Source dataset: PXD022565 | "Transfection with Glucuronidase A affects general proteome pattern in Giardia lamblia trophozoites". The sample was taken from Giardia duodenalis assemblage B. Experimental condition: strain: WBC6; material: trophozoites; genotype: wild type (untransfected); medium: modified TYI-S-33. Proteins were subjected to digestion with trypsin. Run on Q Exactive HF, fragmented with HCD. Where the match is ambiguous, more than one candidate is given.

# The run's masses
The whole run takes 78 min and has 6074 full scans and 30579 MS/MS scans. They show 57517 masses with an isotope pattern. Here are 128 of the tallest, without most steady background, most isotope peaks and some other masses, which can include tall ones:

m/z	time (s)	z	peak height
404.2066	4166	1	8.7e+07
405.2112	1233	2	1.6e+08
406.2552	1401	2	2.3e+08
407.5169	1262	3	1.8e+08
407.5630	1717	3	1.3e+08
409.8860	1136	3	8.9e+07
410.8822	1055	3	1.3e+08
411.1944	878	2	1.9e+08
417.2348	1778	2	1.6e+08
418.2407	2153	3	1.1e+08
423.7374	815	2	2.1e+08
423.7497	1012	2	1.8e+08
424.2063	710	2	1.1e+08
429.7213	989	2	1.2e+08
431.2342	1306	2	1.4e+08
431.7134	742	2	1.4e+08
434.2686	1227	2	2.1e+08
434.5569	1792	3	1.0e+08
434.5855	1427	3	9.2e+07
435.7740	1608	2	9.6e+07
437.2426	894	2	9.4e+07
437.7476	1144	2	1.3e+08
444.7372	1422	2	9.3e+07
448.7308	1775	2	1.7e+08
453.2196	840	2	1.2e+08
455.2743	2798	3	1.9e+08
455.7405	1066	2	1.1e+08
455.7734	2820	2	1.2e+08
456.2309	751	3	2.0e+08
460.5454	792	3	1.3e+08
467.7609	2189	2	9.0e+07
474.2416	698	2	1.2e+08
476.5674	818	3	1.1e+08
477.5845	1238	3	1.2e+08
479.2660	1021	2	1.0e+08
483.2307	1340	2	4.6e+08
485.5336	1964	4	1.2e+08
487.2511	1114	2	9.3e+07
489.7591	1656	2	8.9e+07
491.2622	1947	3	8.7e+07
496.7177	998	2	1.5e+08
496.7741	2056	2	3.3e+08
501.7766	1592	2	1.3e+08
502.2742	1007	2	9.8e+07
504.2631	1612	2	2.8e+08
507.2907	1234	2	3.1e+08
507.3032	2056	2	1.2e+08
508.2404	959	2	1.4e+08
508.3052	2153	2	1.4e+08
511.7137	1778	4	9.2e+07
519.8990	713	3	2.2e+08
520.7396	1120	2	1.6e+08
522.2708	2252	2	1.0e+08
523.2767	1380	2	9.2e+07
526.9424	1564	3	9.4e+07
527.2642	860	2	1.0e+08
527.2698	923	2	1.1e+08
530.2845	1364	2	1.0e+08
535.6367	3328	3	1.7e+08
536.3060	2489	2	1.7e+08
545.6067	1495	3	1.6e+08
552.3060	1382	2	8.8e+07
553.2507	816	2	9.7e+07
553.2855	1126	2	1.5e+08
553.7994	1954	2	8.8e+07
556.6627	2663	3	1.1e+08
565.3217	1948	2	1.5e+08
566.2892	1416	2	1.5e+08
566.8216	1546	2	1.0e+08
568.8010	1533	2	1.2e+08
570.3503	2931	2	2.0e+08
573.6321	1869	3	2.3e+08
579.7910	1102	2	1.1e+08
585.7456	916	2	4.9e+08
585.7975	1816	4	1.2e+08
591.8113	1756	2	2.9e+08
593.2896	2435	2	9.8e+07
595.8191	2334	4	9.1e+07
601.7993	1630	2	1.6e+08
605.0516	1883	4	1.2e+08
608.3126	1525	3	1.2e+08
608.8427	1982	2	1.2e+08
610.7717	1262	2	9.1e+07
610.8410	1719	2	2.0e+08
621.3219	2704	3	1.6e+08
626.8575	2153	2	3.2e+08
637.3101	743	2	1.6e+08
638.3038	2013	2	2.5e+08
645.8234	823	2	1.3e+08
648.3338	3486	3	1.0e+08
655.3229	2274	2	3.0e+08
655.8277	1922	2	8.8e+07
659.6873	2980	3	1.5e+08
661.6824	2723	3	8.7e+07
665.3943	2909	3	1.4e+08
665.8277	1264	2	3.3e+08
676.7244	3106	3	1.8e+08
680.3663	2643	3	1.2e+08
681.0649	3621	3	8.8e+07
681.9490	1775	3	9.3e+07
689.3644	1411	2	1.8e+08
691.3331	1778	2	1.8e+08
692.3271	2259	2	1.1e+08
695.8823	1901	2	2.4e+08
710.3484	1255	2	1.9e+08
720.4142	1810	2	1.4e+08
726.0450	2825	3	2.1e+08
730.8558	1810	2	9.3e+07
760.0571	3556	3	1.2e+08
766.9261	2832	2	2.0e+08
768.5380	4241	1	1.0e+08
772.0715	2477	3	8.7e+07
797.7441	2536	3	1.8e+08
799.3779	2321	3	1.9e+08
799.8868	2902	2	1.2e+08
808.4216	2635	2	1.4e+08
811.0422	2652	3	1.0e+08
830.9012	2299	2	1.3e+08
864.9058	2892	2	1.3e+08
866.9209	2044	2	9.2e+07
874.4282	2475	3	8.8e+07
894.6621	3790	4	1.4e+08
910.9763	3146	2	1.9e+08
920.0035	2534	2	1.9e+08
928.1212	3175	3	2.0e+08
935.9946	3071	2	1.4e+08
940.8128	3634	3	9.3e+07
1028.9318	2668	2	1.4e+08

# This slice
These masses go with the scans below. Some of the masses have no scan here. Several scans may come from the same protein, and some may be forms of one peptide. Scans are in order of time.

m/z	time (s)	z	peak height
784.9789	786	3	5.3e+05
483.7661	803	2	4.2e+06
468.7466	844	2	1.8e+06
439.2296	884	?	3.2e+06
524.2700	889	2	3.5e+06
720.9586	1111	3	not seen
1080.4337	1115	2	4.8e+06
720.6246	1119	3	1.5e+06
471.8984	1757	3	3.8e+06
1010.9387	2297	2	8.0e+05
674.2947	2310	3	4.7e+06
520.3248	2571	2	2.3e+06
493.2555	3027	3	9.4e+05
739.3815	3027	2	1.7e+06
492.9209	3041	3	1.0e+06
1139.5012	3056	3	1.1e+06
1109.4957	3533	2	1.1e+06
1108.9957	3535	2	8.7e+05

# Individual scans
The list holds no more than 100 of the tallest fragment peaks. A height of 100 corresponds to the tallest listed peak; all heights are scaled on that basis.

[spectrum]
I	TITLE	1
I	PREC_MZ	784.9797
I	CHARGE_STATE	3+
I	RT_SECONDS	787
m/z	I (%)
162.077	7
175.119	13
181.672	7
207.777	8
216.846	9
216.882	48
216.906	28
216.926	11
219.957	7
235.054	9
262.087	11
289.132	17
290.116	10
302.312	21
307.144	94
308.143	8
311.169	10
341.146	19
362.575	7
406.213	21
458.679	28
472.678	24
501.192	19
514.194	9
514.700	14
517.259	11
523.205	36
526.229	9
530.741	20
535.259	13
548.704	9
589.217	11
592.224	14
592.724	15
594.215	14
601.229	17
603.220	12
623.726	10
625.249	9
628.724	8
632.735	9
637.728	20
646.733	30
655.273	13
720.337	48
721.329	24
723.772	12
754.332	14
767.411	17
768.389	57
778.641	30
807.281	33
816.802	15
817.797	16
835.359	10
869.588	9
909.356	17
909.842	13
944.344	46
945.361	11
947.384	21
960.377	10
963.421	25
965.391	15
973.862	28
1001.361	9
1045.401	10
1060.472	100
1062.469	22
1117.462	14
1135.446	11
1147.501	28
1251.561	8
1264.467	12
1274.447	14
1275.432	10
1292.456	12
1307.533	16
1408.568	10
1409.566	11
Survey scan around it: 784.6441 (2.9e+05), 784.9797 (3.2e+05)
Peptide call: C(+57.02)TDRNC(+57.02)HTC(+57.02)SPGADGQEVC(+57.02)K isolated at M+1
Est. probability: 0.99
Marked peaks: b2 (262.087); y2-H2O (289.132); y2-NH3 (290.116); y2 (307.144); internal PGAD (341.146); y3 (406.213); b7(2+) (472.678); b8-H2O(2+) (514.194); b8-H2O(2+) iso1 (514.700); b8(2+) (523.205); internal PGADGQ (526.229); y10(2+) (530.741); y4 (535.259); b9-H2O(2+) (594.215); b9(2+) (603.220); b10-H2O(2+) (637.728); b10(2+) (646.733); y6 (720.337); b12(2+) (723.772); precursor-H2O(3+) (778.641); b6 (807.281); b14(2+) (816.802); y7 (835.359); b16(2+) (909.356); b7 (944.344); y9 (963.421); b17(2+) (973.862); b8 (1045.401); y10 (1060.472); y11 (1147.501); a10 (1264.467); b10-H2O (1274.447); b10-NH3 (1275.432); b10 (1292.456); y12 (1307.533); y13 (1408.568); y13 iso1 (1409.566)

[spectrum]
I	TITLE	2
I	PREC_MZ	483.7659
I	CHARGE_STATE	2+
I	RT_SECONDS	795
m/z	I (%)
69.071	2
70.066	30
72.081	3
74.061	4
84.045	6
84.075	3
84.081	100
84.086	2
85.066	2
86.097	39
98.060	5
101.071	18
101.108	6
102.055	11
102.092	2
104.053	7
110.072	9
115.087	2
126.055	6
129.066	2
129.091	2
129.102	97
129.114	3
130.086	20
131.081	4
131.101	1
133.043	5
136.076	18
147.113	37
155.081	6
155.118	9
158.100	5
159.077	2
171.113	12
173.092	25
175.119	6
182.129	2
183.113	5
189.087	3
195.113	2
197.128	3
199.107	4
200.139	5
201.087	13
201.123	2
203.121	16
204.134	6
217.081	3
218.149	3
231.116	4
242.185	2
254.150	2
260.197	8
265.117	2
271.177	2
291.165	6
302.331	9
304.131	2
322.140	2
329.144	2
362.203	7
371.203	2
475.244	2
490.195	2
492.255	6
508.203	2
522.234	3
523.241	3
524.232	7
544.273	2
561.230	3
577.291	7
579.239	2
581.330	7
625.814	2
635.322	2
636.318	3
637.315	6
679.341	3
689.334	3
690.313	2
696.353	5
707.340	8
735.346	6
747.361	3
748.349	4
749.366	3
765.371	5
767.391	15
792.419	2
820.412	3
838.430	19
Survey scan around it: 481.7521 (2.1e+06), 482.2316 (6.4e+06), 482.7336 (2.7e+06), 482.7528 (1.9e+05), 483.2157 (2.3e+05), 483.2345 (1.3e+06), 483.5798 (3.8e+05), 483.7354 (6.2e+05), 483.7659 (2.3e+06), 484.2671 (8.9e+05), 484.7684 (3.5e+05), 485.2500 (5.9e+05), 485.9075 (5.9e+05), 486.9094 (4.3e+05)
Peptide call: KAADGTYIK
Est. probability: 0.99
Marked peaks: imm(T) (74.061); imm(K-NH3) (84.081); imm(L/I) (86.097); a1 (101.108); y1-H2O (129.102); y1-NH3 (130.086); imm(Y) (136.076); y1 (147.113); b2-H2O (182.129); b2-NH3 (183.113); b2 (200.139); y2-H2O (242.185); b3-NH3 (254.150); y2 (260.197); b3 (271.177); y5(2+) (291.165); internal GTY-H2O (304.131); internal GTY (322.140); b6 (544.273); y5 (581.330); a7 (679.341); b7-H2O (689.334); b7-NH3 (690.313); y6 (696.353); b7 (707.340); y7 (767.391); a8 (792.419); b8 (820.412); y8 (838.430)
Apparently also in the isolation window: AEQLC(+57.02)ASGK (2+, m/z 482.23): b2 (201.087); y2 (204.134); b3 (329.144); y4 (362.203); y5 (522.234); y6 (635.322)

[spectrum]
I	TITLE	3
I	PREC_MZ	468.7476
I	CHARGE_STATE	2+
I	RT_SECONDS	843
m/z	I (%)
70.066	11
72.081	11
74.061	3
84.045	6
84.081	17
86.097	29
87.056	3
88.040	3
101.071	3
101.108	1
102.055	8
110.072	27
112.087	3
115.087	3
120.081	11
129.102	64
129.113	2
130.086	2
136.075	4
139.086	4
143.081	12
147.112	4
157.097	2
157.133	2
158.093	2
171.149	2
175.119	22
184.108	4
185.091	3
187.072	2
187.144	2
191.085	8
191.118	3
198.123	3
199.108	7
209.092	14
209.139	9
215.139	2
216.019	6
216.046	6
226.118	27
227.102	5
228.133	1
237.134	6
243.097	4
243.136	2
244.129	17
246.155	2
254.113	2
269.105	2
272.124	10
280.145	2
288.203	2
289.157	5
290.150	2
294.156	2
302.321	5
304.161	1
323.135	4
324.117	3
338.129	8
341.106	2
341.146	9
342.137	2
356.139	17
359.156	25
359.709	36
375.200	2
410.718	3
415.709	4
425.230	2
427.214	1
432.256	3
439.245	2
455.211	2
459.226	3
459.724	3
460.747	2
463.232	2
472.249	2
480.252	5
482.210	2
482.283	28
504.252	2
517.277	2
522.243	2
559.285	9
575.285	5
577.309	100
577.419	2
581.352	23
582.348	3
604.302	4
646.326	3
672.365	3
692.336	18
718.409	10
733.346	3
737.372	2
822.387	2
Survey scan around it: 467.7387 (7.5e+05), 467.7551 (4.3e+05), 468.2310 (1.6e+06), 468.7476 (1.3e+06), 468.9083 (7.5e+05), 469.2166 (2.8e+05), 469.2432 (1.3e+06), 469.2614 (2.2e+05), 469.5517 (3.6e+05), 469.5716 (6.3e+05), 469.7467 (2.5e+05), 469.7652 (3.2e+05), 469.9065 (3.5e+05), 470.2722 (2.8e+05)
Peptide call: SMHVGHLR
Est. probability: 0.99
Protein: arginine--tRNA ligase (QR46_1560, A0A132NWJ0)
Marked peaks: imm(V) (72.081); imm(L/I) (86.097); imm(H) (110.072); imm(R-NH3) (112.087); imm(R) (129.113); y1-NH3 (158.093); y1 (175.119); a2 (191.085); y2 (288.203); internal HVG (294.156); b3-H2O (338.129); b3 (356.139); y6(2+) (359.709); y7(2+) (425.230); a4 (427.214); b4 (455.211); y4 (482.283); y5 (581.352); y6 (718.409)

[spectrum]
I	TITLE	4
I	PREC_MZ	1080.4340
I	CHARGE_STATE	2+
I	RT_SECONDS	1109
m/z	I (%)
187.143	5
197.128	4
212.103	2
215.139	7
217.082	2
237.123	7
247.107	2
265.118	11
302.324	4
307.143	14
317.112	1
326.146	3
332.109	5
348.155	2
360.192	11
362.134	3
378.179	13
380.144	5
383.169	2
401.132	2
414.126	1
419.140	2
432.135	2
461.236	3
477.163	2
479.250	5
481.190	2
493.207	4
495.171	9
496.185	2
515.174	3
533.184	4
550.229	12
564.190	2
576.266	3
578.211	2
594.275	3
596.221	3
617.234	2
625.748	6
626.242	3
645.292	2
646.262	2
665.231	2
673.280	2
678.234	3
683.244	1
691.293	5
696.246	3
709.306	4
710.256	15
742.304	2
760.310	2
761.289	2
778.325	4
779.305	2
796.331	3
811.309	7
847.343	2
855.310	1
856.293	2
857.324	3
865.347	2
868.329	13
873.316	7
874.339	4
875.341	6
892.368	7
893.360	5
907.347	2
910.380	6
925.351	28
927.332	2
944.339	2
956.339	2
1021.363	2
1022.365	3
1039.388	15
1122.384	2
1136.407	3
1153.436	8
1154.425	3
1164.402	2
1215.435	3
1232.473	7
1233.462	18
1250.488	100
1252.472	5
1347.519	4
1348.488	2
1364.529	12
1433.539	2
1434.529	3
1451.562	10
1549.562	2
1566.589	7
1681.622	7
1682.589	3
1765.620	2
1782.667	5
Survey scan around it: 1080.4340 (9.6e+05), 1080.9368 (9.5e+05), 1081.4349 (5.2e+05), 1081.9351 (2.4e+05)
Peptide call: LTYTDDSNPNNGGTC(+57.02)GDAC(+57.02)K
Est. probability: 0.99
Marked peaks: a2 (187.143); b2-H2O (197.128); internal NP (212.103); b2 (215.139); internal TD (217.082); internal TY-CO (237.123); internal TY-H2O (247.107); internal TY (265.118); y2 (307.143); internal NPN (326.146); internal TDD (332.109); b3-H2O (360.192); internal YTD-H2O (362.134); y3 (378.179); internal YTD (380.144); internal PNNG (383.169); internal TDDS (419.140); internal DDSN (432.135); b4-H2O (461.236); b4 (479.250); internal TYTD (481.190); y4 (493.207); internal YTDD (495.171); y5 (550.229); b5-H2O (576.266); b5 (594.275); y12-NH3(2+) (617.234); y12(2+) (625.748); b6-H2O (691.293); b6 (709.306); y6 (710.256); b7-H2O (778.325); b7 (796.331); y7 (811.309); y8 (868.329); b8-H2O (892.368); b8-NH3 (893.360); y9-H2O (907.347); b8 (910.380); y9 (925.351); y10-NH3 (1022.365); y10 (1039.388); y11-NH3 (1136.407); y11 (1153.436); y12-H2O (1232.473); y12-NH3 (1233.462); y12 (1250.488); y13-NH3 (1347.519); y13 (1364.529); y14-H2O (1433.539); y14-NH3 (1434.529); y14 (1451.562); y15-NH3 (1549.562); y15 (1566.589); y16 (1681.622)

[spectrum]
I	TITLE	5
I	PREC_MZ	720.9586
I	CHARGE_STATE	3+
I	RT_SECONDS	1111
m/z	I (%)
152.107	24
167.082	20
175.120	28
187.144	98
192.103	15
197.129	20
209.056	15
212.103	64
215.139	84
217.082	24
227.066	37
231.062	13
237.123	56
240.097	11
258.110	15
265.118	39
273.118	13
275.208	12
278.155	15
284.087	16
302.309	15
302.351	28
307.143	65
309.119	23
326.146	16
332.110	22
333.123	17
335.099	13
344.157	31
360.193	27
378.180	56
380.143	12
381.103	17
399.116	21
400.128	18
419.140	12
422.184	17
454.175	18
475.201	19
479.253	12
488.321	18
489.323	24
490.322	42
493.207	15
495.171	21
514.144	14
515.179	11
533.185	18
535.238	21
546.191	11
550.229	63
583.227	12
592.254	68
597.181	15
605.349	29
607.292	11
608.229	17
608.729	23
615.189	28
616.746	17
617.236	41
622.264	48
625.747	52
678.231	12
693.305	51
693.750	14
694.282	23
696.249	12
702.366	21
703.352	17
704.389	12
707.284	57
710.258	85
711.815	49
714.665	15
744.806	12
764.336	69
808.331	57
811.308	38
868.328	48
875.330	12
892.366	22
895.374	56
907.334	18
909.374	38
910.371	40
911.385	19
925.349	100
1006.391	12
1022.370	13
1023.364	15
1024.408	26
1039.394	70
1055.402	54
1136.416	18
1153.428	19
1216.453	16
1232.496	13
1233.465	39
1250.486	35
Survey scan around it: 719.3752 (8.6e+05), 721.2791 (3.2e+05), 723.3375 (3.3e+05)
Peptide call: LTYTDDSNPNNGGTC(+57.02)GDAC(+57.02)K isolated at M+1
Est. probability: 0.99
Marked peaks: a2 (187.144); b2-H2O (197.129); b2 (215.139); y2 (307.143); internal NPN (326.146); internal TDD (332.110); b3-H2O (360.193); y3 (378.180); internal YTD (380.143); internal TDDS (419.140); y9-H2O(2+) (454.175); y4-H2O (475.201); b4 (479.253); y4 (493.207); internal YTDD (495.171); y5 (550.229); y12-H2O(2+) (616.746); y12-NH3(2+) (617.236); y12(2+) (625.747); y6 (710.258); y7 (811.308); y8 (868.328); b8-H2O (892.366); y9-H2O (907.334); b8 (910.371); y9 (925.349); y10-NH3 (1022.370); y10-NH3 iso1 (1023.364); y10 (1039.394); y11-NH3 (1136.416); y11 (1153.428); y12-NH3 (1233.465); y12 (1250.486)

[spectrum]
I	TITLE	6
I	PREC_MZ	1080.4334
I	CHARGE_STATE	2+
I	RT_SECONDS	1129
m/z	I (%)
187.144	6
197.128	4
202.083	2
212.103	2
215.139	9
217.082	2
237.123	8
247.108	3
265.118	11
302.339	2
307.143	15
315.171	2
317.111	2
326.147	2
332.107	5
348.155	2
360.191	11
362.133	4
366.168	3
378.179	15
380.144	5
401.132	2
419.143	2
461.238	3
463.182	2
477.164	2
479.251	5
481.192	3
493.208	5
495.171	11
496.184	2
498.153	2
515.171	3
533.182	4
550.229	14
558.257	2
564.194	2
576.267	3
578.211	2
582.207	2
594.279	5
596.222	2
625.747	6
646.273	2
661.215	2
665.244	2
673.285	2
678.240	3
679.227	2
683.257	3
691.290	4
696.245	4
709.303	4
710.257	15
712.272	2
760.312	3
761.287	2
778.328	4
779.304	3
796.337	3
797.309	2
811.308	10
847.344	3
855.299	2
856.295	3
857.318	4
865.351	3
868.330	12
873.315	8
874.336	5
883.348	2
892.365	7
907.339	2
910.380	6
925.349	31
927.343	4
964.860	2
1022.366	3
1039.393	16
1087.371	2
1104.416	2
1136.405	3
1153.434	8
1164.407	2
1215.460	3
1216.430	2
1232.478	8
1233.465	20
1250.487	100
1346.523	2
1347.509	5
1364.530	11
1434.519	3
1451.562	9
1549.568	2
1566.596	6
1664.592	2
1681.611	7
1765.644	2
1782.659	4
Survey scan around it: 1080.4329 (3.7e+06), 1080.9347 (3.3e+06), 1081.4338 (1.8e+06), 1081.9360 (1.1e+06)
The same precursor as scan 4 and at about the same time. Recurring here: scan 4's y10, y11, y12, y12(2+), y13, y14, y15 and y16.
Peptide call: LTYTDDSNPNNGGTC(+57.02)GDAC(+57.02)K
Est. probability: 0.99
Marked peaks: a2 (187.144); b2-H2O (197.128); internal SN (202.083); internal NP (212.103); b2 (215.139); internal TD (217.082); internal TY-CO (237.123); internal TY-H2O (247.108); internal TY (265.118); y2 (307.143); internal DSN (317.111); internal NPN (326.147); internal TDD (332.107); internal TYT-H2O (348.155); b3-H2O (360.191); internal YTD-H2O (362.133); internal TYT (366.168); y3 (378.179); internal YTD (380.144); internal TDDS (419.143); b4-H2O (461.238); b4 (479.251); internal TYTD (481.192); y4 (493.208); internal YTDD (495.171); y5 (550.229); b5-H2O (576.267); b5 (594.279); y12(2+) (625.747); b6-H2O (691.290); b6 (709.303); y6 (710.257); b7-H2O (778.328); b7 (796.337); y7 (811.308); y8 (868.330); b8-H2O (892.365); y9-H2O (907.339); b8 (910.380); y9 (925.349); y18-NH3(2+) (964.860); y10-NH3 (1022.366); y10 (1039.393); y11-NH3 (1136.405); y11 (1153.434); y12-H2O (1232.478); y12-NH3 (1233.465); y12 (1250.487); y13-H2O (1346.523); y13-NH3 (1347.509); y13 (1364.530); y14 (1451.562); y15-NH3 (1549.568); y15 (1566.596); y16-NH3 (1664.592); y16 (1681.611); b17-NH3 (1765.644)

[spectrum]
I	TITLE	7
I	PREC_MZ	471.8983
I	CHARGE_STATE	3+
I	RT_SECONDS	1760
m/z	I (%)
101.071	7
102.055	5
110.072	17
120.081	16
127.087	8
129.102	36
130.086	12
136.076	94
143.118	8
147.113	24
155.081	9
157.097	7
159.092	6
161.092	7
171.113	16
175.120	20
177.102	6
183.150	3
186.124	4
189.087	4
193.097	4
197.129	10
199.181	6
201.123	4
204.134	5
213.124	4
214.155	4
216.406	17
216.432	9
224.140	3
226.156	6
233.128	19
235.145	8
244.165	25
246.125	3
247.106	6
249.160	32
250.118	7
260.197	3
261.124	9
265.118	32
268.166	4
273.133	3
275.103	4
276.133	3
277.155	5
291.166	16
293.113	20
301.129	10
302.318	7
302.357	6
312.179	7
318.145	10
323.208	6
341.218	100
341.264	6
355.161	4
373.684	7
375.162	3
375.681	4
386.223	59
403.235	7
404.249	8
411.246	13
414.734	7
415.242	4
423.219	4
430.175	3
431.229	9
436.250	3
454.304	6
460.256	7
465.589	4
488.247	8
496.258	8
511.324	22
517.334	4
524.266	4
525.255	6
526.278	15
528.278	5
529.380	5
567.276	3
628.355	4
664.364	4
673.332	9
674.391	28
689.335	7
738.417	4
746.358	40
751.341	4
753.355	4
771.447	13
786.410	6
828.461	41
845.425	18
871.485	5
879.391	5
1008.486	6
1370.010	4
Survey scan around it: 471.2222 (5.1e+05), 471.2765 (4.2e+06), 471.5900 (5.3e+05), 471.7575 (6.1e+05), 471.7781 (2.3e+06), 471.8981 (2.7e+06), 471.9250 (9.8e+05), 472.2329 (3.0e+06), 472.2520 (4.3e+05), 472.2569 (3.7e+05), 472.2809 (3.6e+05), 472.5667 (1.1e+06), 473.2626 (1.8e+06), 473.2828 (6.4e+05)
Peptide call: LYEYVGYDVHR
Est. probability: 0.99
Protein: arginine--tRNA ligase (QR46_1560, A0A132NWJ0)
Marked peaks: imm(E) (102.055); imm(H) (110.072); imm(Y) (136.076); y1 (175.120); a2 (249.160); b2 (277.155); y2 (312.179); y6(2+) (373.684); y3 (411.246); y7(2+) (423.219); y4 (526.278); y5 (689.335); y6 (746.358); y7 (845.425); y8 (1008.486)
Apparently also in the isolation window: IGPYGLPPK (2+, m/z 471.28): y1 (147.113); b2 (171.113); y2 (244.165); b3 (268.166); y3 (341.218); b4 (431.229); y4 (454.304); b5 (488.247); y5 (511.324); y6 (674.391); y8 (828.461)

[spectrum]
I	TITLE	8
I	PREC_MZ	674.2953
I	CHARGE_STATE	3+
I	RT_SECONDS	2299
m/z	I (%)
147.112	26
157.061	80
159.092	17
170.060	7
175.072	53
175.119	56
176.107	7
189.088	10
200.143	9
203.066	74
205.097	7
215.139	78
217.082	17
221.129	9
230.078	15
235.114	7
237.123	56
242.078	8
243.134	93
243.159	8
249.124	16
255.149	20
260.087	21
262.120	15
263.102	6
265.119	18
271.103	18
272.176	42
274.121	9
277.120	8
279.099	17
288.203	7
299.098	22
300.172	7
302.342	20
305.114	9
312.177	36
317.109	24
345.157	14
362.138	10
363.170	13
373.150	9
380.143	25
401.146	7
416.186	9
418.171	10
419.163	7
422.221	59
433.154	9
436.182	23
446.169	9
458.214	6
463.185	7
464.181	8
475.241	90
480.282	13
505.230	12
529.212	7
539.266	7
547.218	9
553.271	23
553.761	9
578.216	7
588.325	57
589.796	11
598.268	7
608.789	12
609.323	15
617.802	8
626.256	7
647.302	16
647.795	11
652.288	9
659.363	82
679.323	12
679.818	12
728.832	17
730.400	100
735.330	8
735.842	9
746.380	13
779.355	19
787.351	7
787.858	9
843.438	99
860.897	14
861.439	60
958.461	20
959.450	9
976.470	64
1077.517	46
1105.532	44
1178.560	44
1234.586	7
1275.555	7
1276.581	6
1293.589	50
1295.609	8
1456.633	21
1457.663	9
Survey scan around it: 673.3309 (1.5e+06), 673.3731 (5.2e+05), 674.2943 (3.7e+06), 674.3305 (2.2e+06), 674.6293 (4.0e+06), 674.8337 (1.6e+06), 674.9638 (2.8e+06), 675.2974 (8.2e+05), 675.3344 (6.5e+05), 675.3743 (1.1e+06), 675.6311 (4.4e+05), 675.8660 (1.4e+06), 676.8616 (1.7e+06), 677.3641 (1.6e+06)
Peptide call: SDGGFTYDTTDMAAIYHR
Est. probability: 0.99
Protein: arginine--tRNA ligase (QR46_1560, A0A132NWJ0)
Marked peaks: a2 (175.072); y1 (175.119); internal DT-CO (189.088); b2 (203.066); internal GF (205.097); internal DT (217.082); internal FT-CO (221.129); internal DGG (230.078); internal TY-CO (237.123); b3-H2O (242.078); internal FT (249.124); b3 (260.087); internal GGF (262.120); internal TY (265.119); internal MAA (274.121); internal YD (279.099); b4-H2O (299.098); y2 (312.177); b4 (317.109); internal TYD-H2O (362.138); internal TYD (380.143); internal TDMA (419.163); internal DTTD (433.154); a5 (436.182); b5-H2O (446.169); y3-NH3 (458.214); b5 (464.181); y3 (475.241); y9(2+) (539.266); b6-H2O (547.218); y4 (588.325); y11(2+) (647.302); y5 (659.363); y12(2+) (728.832); y6 (730.400); y13(2+) (779.355); y7 (861.439); y8-H2O (958.461); y8-NH3 (959.450); y8 (976.470); y9 (1077.517); y10 (1178.560); y11 (1293.589)

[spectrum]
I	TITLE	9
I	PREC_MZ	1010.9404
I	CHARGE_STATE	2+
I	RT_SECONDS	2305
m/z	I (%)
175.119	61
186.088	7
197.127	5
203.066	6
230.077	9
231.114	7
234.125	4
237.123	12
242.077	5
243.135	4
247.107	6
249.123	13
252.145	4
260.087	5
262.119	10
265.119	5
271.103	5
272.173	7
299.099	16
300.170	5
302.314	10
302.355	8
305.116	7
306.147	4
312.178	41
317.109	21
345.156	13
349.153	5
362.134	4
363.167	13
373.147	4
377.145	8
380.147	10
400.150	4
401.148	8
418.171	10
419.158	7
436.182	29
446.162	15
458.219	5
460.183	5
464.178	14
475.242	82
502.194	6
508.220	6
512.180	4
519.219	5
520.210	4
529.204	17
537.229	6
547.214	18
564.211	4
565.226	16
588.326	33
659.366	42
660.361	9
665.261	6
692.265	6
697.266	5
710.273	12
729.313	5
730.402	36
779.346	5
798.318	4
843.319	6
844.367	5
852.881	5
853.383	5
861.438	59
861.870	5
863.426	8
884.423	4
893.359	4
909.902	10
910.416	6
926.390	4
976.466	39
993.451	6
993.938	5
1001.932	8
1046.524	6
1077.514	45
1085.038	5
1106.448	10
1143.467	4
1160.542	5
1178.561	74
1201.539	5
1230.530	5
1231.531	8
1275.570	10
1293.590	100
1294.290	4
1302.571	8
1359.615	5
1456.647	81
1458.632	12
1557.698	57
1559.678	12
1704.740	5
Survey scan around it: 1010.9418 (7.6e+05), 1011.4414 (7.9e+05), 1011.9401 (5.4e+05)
Same neutral mass as scan 8, in a different charge state and at about the same time. The peaks in common include scan 8's y5, y6, y7, y8, y9, y10, y11 and y13(2+).
Peptide call: SDGGFTYDTTDMAAIYHR
Est. probability: 0.99
Protein: arginine--tRNA ligase (QR46_1560, A0A132NWJ0)
Marked peaks: y1 (175.119); b2 (203.066); internal DGG (230.077); internal FT-H2O (231.114); internal TY-CO (237.123); b3-H2O (242.077); internal TY-H2O (247.107); internal FT (249.123); b3 (260.087); internal GGF (262.119); internal TY (265.119); b4-H2O (299.099); internal GFT (306.147); y2 (312.178); b4 (317.109); internal TYD-H2O (362.134); internal GGFT (363.167); internal DGGF (377.145); internal TYD (380.147); internal TDMA (419.158); a5 (436.182); b5-H2O (446.162); y3-NH3 (458.219); b5 (464.178); y3 (475.242); a6 (537.229); b6-H2O (547.214); b6 (565.226); y4 (588.326); y5 (659.366); b7-H2O (710.273); y6 (730.402); y13(2+) (779.346); b8 (843.319); y14-NH3(2+) (844.367); y14(2+) (852.881); y14(2+) iso1 (853.383); y7 (861.438); y16(2+) (909.902); y8 (976.466); precursor-H2O(2+) (1001.932); y9 (1077.514); y10-H2O (1160.542); y10 (1178.561); y11-H2O (1275.570); y11 (1293.590); y12 (1456.647); y13 (1557.698)

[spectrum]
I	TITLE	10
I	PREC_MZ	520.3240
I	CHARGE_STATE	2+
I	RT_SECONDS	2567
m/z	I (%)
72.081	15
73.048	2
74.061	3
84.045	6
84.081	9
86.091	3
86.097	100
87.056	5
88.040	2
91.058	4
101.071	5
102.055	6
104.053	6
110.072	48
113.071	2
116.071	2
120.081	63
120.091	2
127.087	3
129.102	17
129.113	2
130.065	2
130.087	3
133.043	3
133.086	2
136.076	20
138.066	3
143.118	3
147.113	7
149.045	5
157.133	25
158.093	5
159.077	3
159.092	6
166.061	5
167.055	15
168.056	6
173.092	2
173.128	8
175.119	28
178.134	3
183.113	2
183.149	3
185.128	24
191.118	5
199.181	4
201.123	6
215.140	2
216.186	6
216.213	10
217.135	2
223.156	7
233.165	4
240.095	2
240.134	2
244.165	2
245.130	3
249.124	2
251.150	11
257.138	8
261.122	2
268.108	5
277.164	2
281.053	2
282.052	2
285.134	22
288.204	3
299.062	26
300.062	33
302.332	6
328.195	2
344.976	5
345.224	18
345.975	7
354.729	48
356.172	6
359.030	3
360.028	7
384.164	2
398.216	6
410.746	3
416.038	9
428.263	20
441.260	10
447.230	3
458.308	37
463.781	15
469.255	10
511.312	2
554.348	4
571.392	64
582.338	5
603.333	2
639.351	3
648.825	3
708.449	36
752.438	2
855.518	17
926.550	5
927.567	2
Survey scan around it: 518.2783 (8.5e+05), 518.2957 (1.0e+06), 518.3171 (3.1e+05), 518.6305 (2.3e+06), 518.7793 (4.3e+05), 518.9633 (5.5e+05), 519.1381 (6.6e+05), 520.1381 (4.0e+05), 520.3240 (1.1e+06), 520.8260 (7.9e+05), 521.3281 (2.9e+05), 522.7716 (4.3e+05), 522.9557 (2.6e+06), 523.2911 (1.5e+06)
Peptide call: LAFHLLGIR
Est. probability: 0.99
Protein: arginine--tRNA ligase (QR46_1560, A0A132NWJ0)
Marked peaks: imm(L/I) (86.097); imm(H) (110.072); imm(F) (120.081); imm(R) (129.113); a2 (157.133); y1-NH3 (158.093); y1 (175.119); b2 (185.128); internal HL-CO (223.156); internal HL (251.150); internal FH-CO (257.138); internal FH (285.134); y2 (288.204); y3-NH3 (328.195); y3 (345.224); y6(2+) (354.729); internal AFH (356.172); internal FHL (398.216); y7(2+) (428.263); a4 (441.260); y4 (458.308); y8(2+) (463.781); b4 (469.255); a5 (554.348); y5 (571.392); b5 (582.338); y6 (708.449); b7 (752.438); y7 (855.518); y8 (926.550)

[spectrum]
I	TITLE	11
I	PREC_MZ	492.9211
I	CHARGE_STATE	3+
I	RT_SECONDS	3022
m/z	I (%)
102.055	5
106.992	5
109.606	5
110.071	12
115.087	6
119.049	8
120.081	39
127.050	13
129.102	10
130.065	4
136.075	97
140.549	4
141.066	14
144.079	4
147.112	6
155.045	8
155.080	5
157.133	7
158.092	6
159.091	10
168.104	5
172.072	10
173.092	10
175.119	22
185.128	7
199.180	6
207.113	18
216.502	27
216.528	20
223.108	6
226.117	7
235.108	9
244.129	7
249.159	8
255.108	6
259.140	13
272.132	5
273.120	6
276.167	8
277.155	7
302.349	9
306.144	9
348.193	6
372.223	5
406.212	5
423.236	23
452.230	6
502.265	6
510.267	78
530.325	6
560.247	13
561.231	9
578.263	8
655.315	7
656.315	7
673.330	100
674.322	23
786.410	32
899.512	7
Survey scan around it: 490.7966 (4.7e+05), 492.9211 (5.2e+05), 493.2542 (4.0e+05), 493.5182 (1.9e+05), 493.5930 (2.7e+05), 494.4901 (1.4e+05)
Peptide call: GNTAAYLLYSFTR
Est. probability: 0.99
Protein: arginine--tRNA ligase (QR46_1560, A0A132NWJ0)
Marked peaks: imm(F) (120.081); imm(Y) (136.075); a2 (144.079); b2-NH3 (155.045); internal TA-H2O (155.080); y1-NH3 (158.092); b2 (172.072); internal TA (173.092); y1 (175.119); internal AY-CO (207.113); internal TAA-H2O (226.117); internal AY (235.108); internal TAA (244.129); internal YL-CO (249.159); b3-H2O (255.108); y2-NH3 (259.140); b3 (273.120); y2 (276.167); internal YL (277.155); internal AAY (306.144); internal AYL (348.193); y3-NH3 (406.212); y3 (423.236); y4 (510.267); b6-H2O (560.247); b6-NH3 (561.231); b6 (578.263); y5-H2O (655.315); y5 (673.330); b7-NH3 (674.322); y6 (786.410)

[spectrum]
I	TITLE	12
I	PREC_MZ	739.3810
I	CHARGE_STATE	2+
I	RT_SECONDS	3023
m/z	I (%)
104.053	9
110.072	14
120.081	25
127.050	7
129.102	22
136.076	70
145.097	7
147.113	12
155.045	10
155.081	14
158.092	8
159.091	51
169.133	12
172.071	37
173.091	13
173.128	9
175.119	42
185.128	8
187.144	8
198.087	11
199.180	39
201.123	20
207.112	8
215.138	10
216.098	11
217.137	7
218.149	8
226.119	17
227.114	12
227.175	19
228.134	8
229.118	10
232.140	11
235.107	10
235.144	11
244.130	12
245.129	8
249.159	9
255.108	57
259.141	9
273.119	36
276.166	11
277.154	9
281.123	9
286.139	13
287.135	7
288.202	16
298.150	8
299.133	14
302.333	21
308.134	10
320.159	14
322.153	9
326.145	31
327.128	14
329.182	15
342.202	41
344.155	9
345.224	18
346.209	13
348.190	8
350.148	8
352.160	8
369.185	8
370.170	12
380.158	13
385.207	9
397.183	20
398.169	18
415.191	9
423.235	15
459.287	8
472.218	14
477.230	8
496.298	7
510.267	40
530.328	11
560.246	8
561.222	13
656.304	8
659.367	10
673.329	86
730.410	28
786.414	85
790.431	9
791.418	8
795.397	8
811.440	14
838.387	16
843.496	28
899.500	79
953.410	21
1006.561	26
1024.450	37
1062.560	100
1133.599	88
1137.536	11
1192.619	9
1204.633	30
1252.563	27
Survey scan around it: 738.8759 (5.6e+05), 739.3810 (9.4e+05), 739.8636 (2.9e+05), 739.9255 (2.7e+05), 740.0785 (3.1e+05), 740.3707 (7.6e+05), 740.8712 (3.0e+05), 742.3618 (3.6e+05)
Peptide call: GNTAAYLLYSFTR isolated at M+1
Est. probability: 0.99
Protein: arginine--tRNA ligase (QR46_1560, A0A132NWJ0)
Marked peaks: imm(F) (120.081); imm(Y) (136.076); internal TA-CO (145.097); b2-NH3 (155.045); internal TA-H2O (155.081); y1-NH3 (158.092); b2 (172.071); internal TA (173.091); y1 (175.119); internal NT-H2O (198.087); internal LL-CO (199.180); internal AY-CO (207.112); internal NT (216.098); internal TAA-H2O (226.119); internal LL (227.175); internal AY (235.107); internal TAA (244.130); internal YL-CO (249.159); b3-H2O (255.108); y2-NH3 (259.141); b3 (273.119); y2 (276.166); internal YL (277.154); internal NTA (287.135); b4-H2O (326.145); b4-NH3 (327.128); b4 (344.155); internal AYL (348.190); b5-H2O (397.183); b5-NH3 (398.169); b5 (415.191); y3 (423.235); y4 (510.267); b6-H2O (560.246); y5-NH3 (656.304); y5 (673.329); y6 (786.414); y7 (899.500); y8 (1062.560); y9 (1133.599); y10 (1204.633)

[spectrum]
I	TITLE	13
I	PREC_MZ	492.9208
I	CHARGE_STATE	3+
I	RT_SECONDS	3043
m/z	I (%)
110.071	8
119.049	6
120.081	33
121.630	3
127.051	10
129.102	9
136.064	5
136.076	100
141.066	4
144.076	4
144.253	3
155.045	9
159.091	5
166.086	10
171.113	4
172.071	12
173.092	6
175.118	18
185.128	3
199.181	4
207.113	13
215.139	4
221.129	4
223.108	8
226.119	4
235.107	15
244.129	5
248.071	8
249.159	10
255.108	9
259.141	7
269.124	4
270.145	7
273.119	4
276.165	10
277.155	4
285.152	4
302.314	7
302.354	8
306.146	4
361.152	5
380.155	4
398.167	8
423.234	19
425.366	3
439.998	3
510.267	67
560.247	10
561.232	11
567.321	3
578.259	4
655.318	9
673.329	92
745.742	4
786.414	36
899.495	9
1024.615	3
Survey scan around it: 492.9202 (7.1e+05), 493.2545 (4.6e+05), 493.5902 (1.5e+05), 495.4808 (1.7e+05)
Same precursor as scan 11 and at about the same time. The peaks in common include that scan's b3, b6, y1, y2, y3, y4, y5 and y6.
Peptide call: GNTAAYLLYSFTR
Est. probability: 0.99
Protein: arginine--tRNA ligase (QR46_1560, A0A132NWJ0)
Marked peaks: imm(F) (120.081); imm(Y) (136.076); a2 (144.076); b2-NH3 (155.045); b2 (172.071); internal TA (173.092); y1 (175.118); internal AY-CO (207.113); internal TAA-H2O (226.119); internal AY (235.107); internal TAA (244.129); internal YL-CO (249.159); b3-H2O (255.108); y2-NH3 (259.141); b3 (273.119); y2 (276.165); internal YL (277.155); internal AAY (306.146); b5-NH3 (398.167); y3 (423.234); y4 (510.267); b6-H2O (560.247); b6-NH3 (561.232); b6 (578.259); y5-H2O (655.318); y5 (673.329); y6 (786.414); y7 (899.495)

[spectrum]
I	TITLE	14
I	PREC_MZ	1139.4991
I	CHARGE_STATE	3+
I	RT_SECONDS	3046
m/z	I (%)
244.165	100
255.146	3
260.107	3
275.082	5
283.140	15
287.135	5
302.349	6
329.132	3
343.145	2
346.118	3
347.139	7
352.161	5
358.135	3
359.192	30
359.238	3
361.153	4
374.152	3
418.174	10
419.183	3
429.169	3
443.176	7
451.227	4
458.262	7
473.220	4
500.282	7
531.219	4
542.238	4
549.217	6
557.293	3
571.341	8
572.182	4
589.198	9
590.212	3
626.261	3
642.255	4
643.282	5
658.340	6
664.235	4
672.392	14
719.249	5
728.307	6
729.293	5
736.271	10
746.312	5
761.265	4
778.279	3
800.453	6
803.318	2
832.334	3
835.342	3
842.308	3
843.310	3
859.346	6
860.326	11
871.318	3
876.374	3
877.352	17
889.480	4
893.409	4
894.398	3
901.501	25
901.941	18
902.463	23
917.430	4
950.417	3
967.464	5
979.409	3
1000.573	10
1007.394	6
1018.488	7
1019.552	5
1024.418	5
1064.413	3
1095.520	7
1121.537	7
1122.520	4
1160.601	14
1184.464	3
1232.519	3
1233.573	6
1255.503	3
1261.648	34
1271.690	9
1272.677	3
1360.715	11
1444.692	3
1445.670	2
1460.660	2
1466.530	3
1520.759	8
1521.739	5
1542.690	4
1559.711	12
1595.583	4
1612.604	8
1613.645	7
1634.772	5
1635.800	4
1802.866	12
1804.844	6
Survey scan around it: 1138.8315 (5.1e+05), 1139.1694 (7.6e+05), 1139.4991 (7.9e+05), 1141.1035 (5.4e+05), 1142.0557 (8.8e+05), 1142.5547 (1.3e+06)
Peptide call: none found

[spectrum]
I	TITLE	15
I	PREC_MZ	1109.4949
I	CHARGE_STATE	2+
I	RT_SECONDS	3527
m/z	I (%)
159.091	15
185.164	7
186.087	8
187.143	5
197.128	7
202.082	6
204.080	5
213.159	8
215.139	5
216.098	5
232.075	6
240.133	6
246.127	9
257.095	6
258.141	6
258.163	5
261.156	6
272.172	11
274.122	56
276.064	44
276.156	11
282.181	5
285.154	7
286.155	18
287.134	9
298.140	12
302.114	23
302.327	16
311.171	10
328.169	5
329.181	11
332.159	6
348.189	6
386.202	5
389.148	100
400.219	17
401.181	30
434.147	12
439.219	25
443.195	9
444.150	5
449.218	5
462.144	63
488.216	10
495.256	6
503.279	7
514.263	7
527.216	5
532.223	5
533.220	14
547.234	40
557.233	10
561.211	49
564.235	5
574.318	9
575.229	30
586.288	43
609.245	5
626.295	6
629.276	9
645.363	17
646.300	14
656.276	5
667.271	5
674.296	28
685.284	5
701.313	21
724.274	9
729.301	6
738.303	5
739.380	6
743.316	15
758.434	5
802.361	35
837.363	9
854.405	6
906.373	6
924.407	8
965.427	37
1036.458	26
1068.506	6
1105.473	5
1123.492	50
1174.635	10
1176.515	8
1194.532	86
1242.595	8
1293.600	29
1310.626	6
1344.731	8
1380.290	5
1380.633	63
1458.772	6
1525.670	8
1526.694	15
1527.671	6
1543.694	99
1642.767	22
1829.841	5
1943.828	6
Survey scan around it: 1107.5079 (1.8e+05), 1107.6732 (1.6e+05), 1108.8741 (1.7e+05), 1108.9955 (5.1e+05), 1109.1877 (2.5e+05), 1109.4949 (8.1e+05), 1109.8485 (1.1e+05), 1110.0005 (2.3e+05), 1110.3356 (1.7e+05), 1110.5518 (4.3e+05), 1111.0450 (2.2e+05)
Peptide call: IC(+57.02)DWVYSVASAYTDFYEK isolated at M+1
Est. probability: 0.99
Protein: arginine--tRNA ligase (QR46_1560, A0A132NWJ0)
Marked peaks: imm(W) (159.091); a2 (246.127); internal WV-CO (258.163); b2 (274.122); internal C(+57.02)D (276.064); y2 (276.156); internal WV (286.155); internal DW (302.114); internal VASA (329.181); b3 (389.148); internal DWV (401.181); y3 (439.219); internal WVY (449.218); internal C(+57.02)DW (462.144); internal YTDF (527.216); a4 (547.234); internal C(+57.02)DWV (561.211); b4 (575.229); y4 (586.288); a5 (646.300); b5 (674.296); y5 (701.313); y6 (802.361); b6 (837.363); b7-H2O (906.373); y7 (965.427); y8 (1036.458); y9-H2O (1105.473); y9 (1123.492); y10-H2O (1176.515); y10 (1194.532); y11 (1293.600); y12 (1380.633); y13-H2O (1525.670); y13 (1543.694); y14 (1642.767)

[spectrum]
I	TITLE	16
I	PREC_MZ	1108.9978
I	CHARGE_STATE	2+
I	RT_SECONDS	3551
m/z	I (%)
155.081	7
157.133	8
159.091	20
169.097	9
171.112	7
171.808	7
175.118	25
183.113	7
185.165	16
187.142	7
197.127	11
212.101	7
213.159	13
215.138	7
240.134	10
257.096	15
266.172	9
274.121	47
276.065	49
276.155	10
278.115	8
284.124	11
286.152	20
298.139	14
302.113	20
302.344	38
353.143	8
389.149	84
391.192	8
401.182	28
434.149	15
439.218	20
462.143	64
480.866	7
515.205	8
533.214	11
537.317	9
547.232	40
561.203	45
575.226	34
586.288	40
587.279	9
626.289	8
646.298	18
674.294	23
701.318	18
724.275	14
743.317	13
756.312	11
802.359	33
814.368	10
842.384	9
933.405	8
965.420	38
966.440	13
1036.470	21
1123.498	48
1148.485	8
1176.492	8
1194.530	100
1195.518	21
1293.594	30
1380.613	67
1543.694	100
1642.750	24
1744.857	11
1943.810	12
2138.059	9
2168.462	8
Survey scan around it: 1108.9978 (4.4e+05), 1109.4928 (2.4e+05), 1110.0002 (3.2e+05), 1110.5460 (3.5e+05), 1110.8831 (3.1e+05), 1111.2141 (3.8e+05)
Peptide call: IC(+57.02)DWVYSVASAYTDFYEK
Est. probability: 0.99
Protein: arginine--tRNA ligase (QR46_1560, A0A132NWJ0)
Marked peaks: imm(W) (159.091); internal VA (171.112); b2 (274.121); internal C(+57.02)D (276.065); y2 (276.155); internal WV (286.152); internal DW (302.113); b3 (389.149); internal DWV (401.182); y3 (439.218); internal C(+57.02)DW (462.143); a4 (547.232); b4 (575.226); y4 (586.288); a5 (646.298); b5 (674.294); y5 (701.318); y6 (802.359); y7 (965.420); y8 (1036.470); y9 (1123.498); y10 (1194.530); y11 (1293.594); y12 (1380.613); y13 (1543.694); y14 (1642.750)

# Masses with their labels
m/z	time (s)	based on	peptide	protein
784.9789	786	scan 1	C(+57.02)TDRNC(+57.02)HTC(+57.02)SPGADGQEVC(+57.02)K isolated at M+1	-
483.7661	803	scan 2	KAADGTYIK	-
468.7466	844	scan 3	SMHVGHLR	arginine--tRNA ligase (A0A132NWJ0)
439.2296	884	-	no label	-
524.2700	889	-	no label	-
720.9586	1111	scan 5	LTYTDDSNPNNGGTC(+57.02)GDAC(+57.02)K isolated at M+1	-
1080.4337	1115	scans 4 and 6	LTYTDDSNPNNGGTC(+57.02)GDAC(+57.02)K	-
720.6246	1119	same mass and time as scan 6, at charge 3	LTYTDDSNPNNGGTC(+57.02)GDAC(+57.02)K	-
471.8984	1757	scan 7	LYEYVGYDVHR	arginine--tRNA ligase (A0A132NWJ0)
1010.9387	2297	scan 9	SDGGFTYDTTDMAAIYHR	arginine--tRNA ligase (A0A132NWJ0)
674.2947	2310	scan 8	SDGGFTYDTTDMAAIYHR	arginine--tRNA ligase (A0A132NWJ0)
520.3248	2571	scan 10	LAFHLLGIR	arginine--tRNA ligase (A0A132NWJ0)
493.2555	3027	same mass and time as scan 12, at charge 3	GNTAAYLLYSFTR isolated at M+1	arginine--tRNA ligase (A0A132NWJ0)
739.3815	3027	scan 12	GNTAAYLLYSFTR isolated at M+1	arginine--tRNA ligase (A0A132NWJ0)
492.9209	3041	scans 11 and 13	GNTAAYLLYSFTR	arginine--tRNA ligase (A0A132NWJ0)
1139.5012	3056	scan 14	no label	-
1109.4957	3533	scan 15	IC(+57.02)DWVYSVASAYTDFYEK isolated at M+1	arginine--tRNA ligase (A0A132NWJ0)
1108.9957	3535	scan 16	IC(+57.02)DWVYSVASAYTDFYEK	arginine--tRNA ligase (A0A132NWJ0)

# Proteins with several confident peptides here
- Scans 3, 7, 8, 9, 10, 11, 12, 13, 15 and 16: 6 peptides of arginine--tRNA ligase (QR46_1560, A0A132NWJ0). These scans cover residues 177-184, 195-205, 357-374, 505-517, 574-591 and 622-630 of its 635 residues.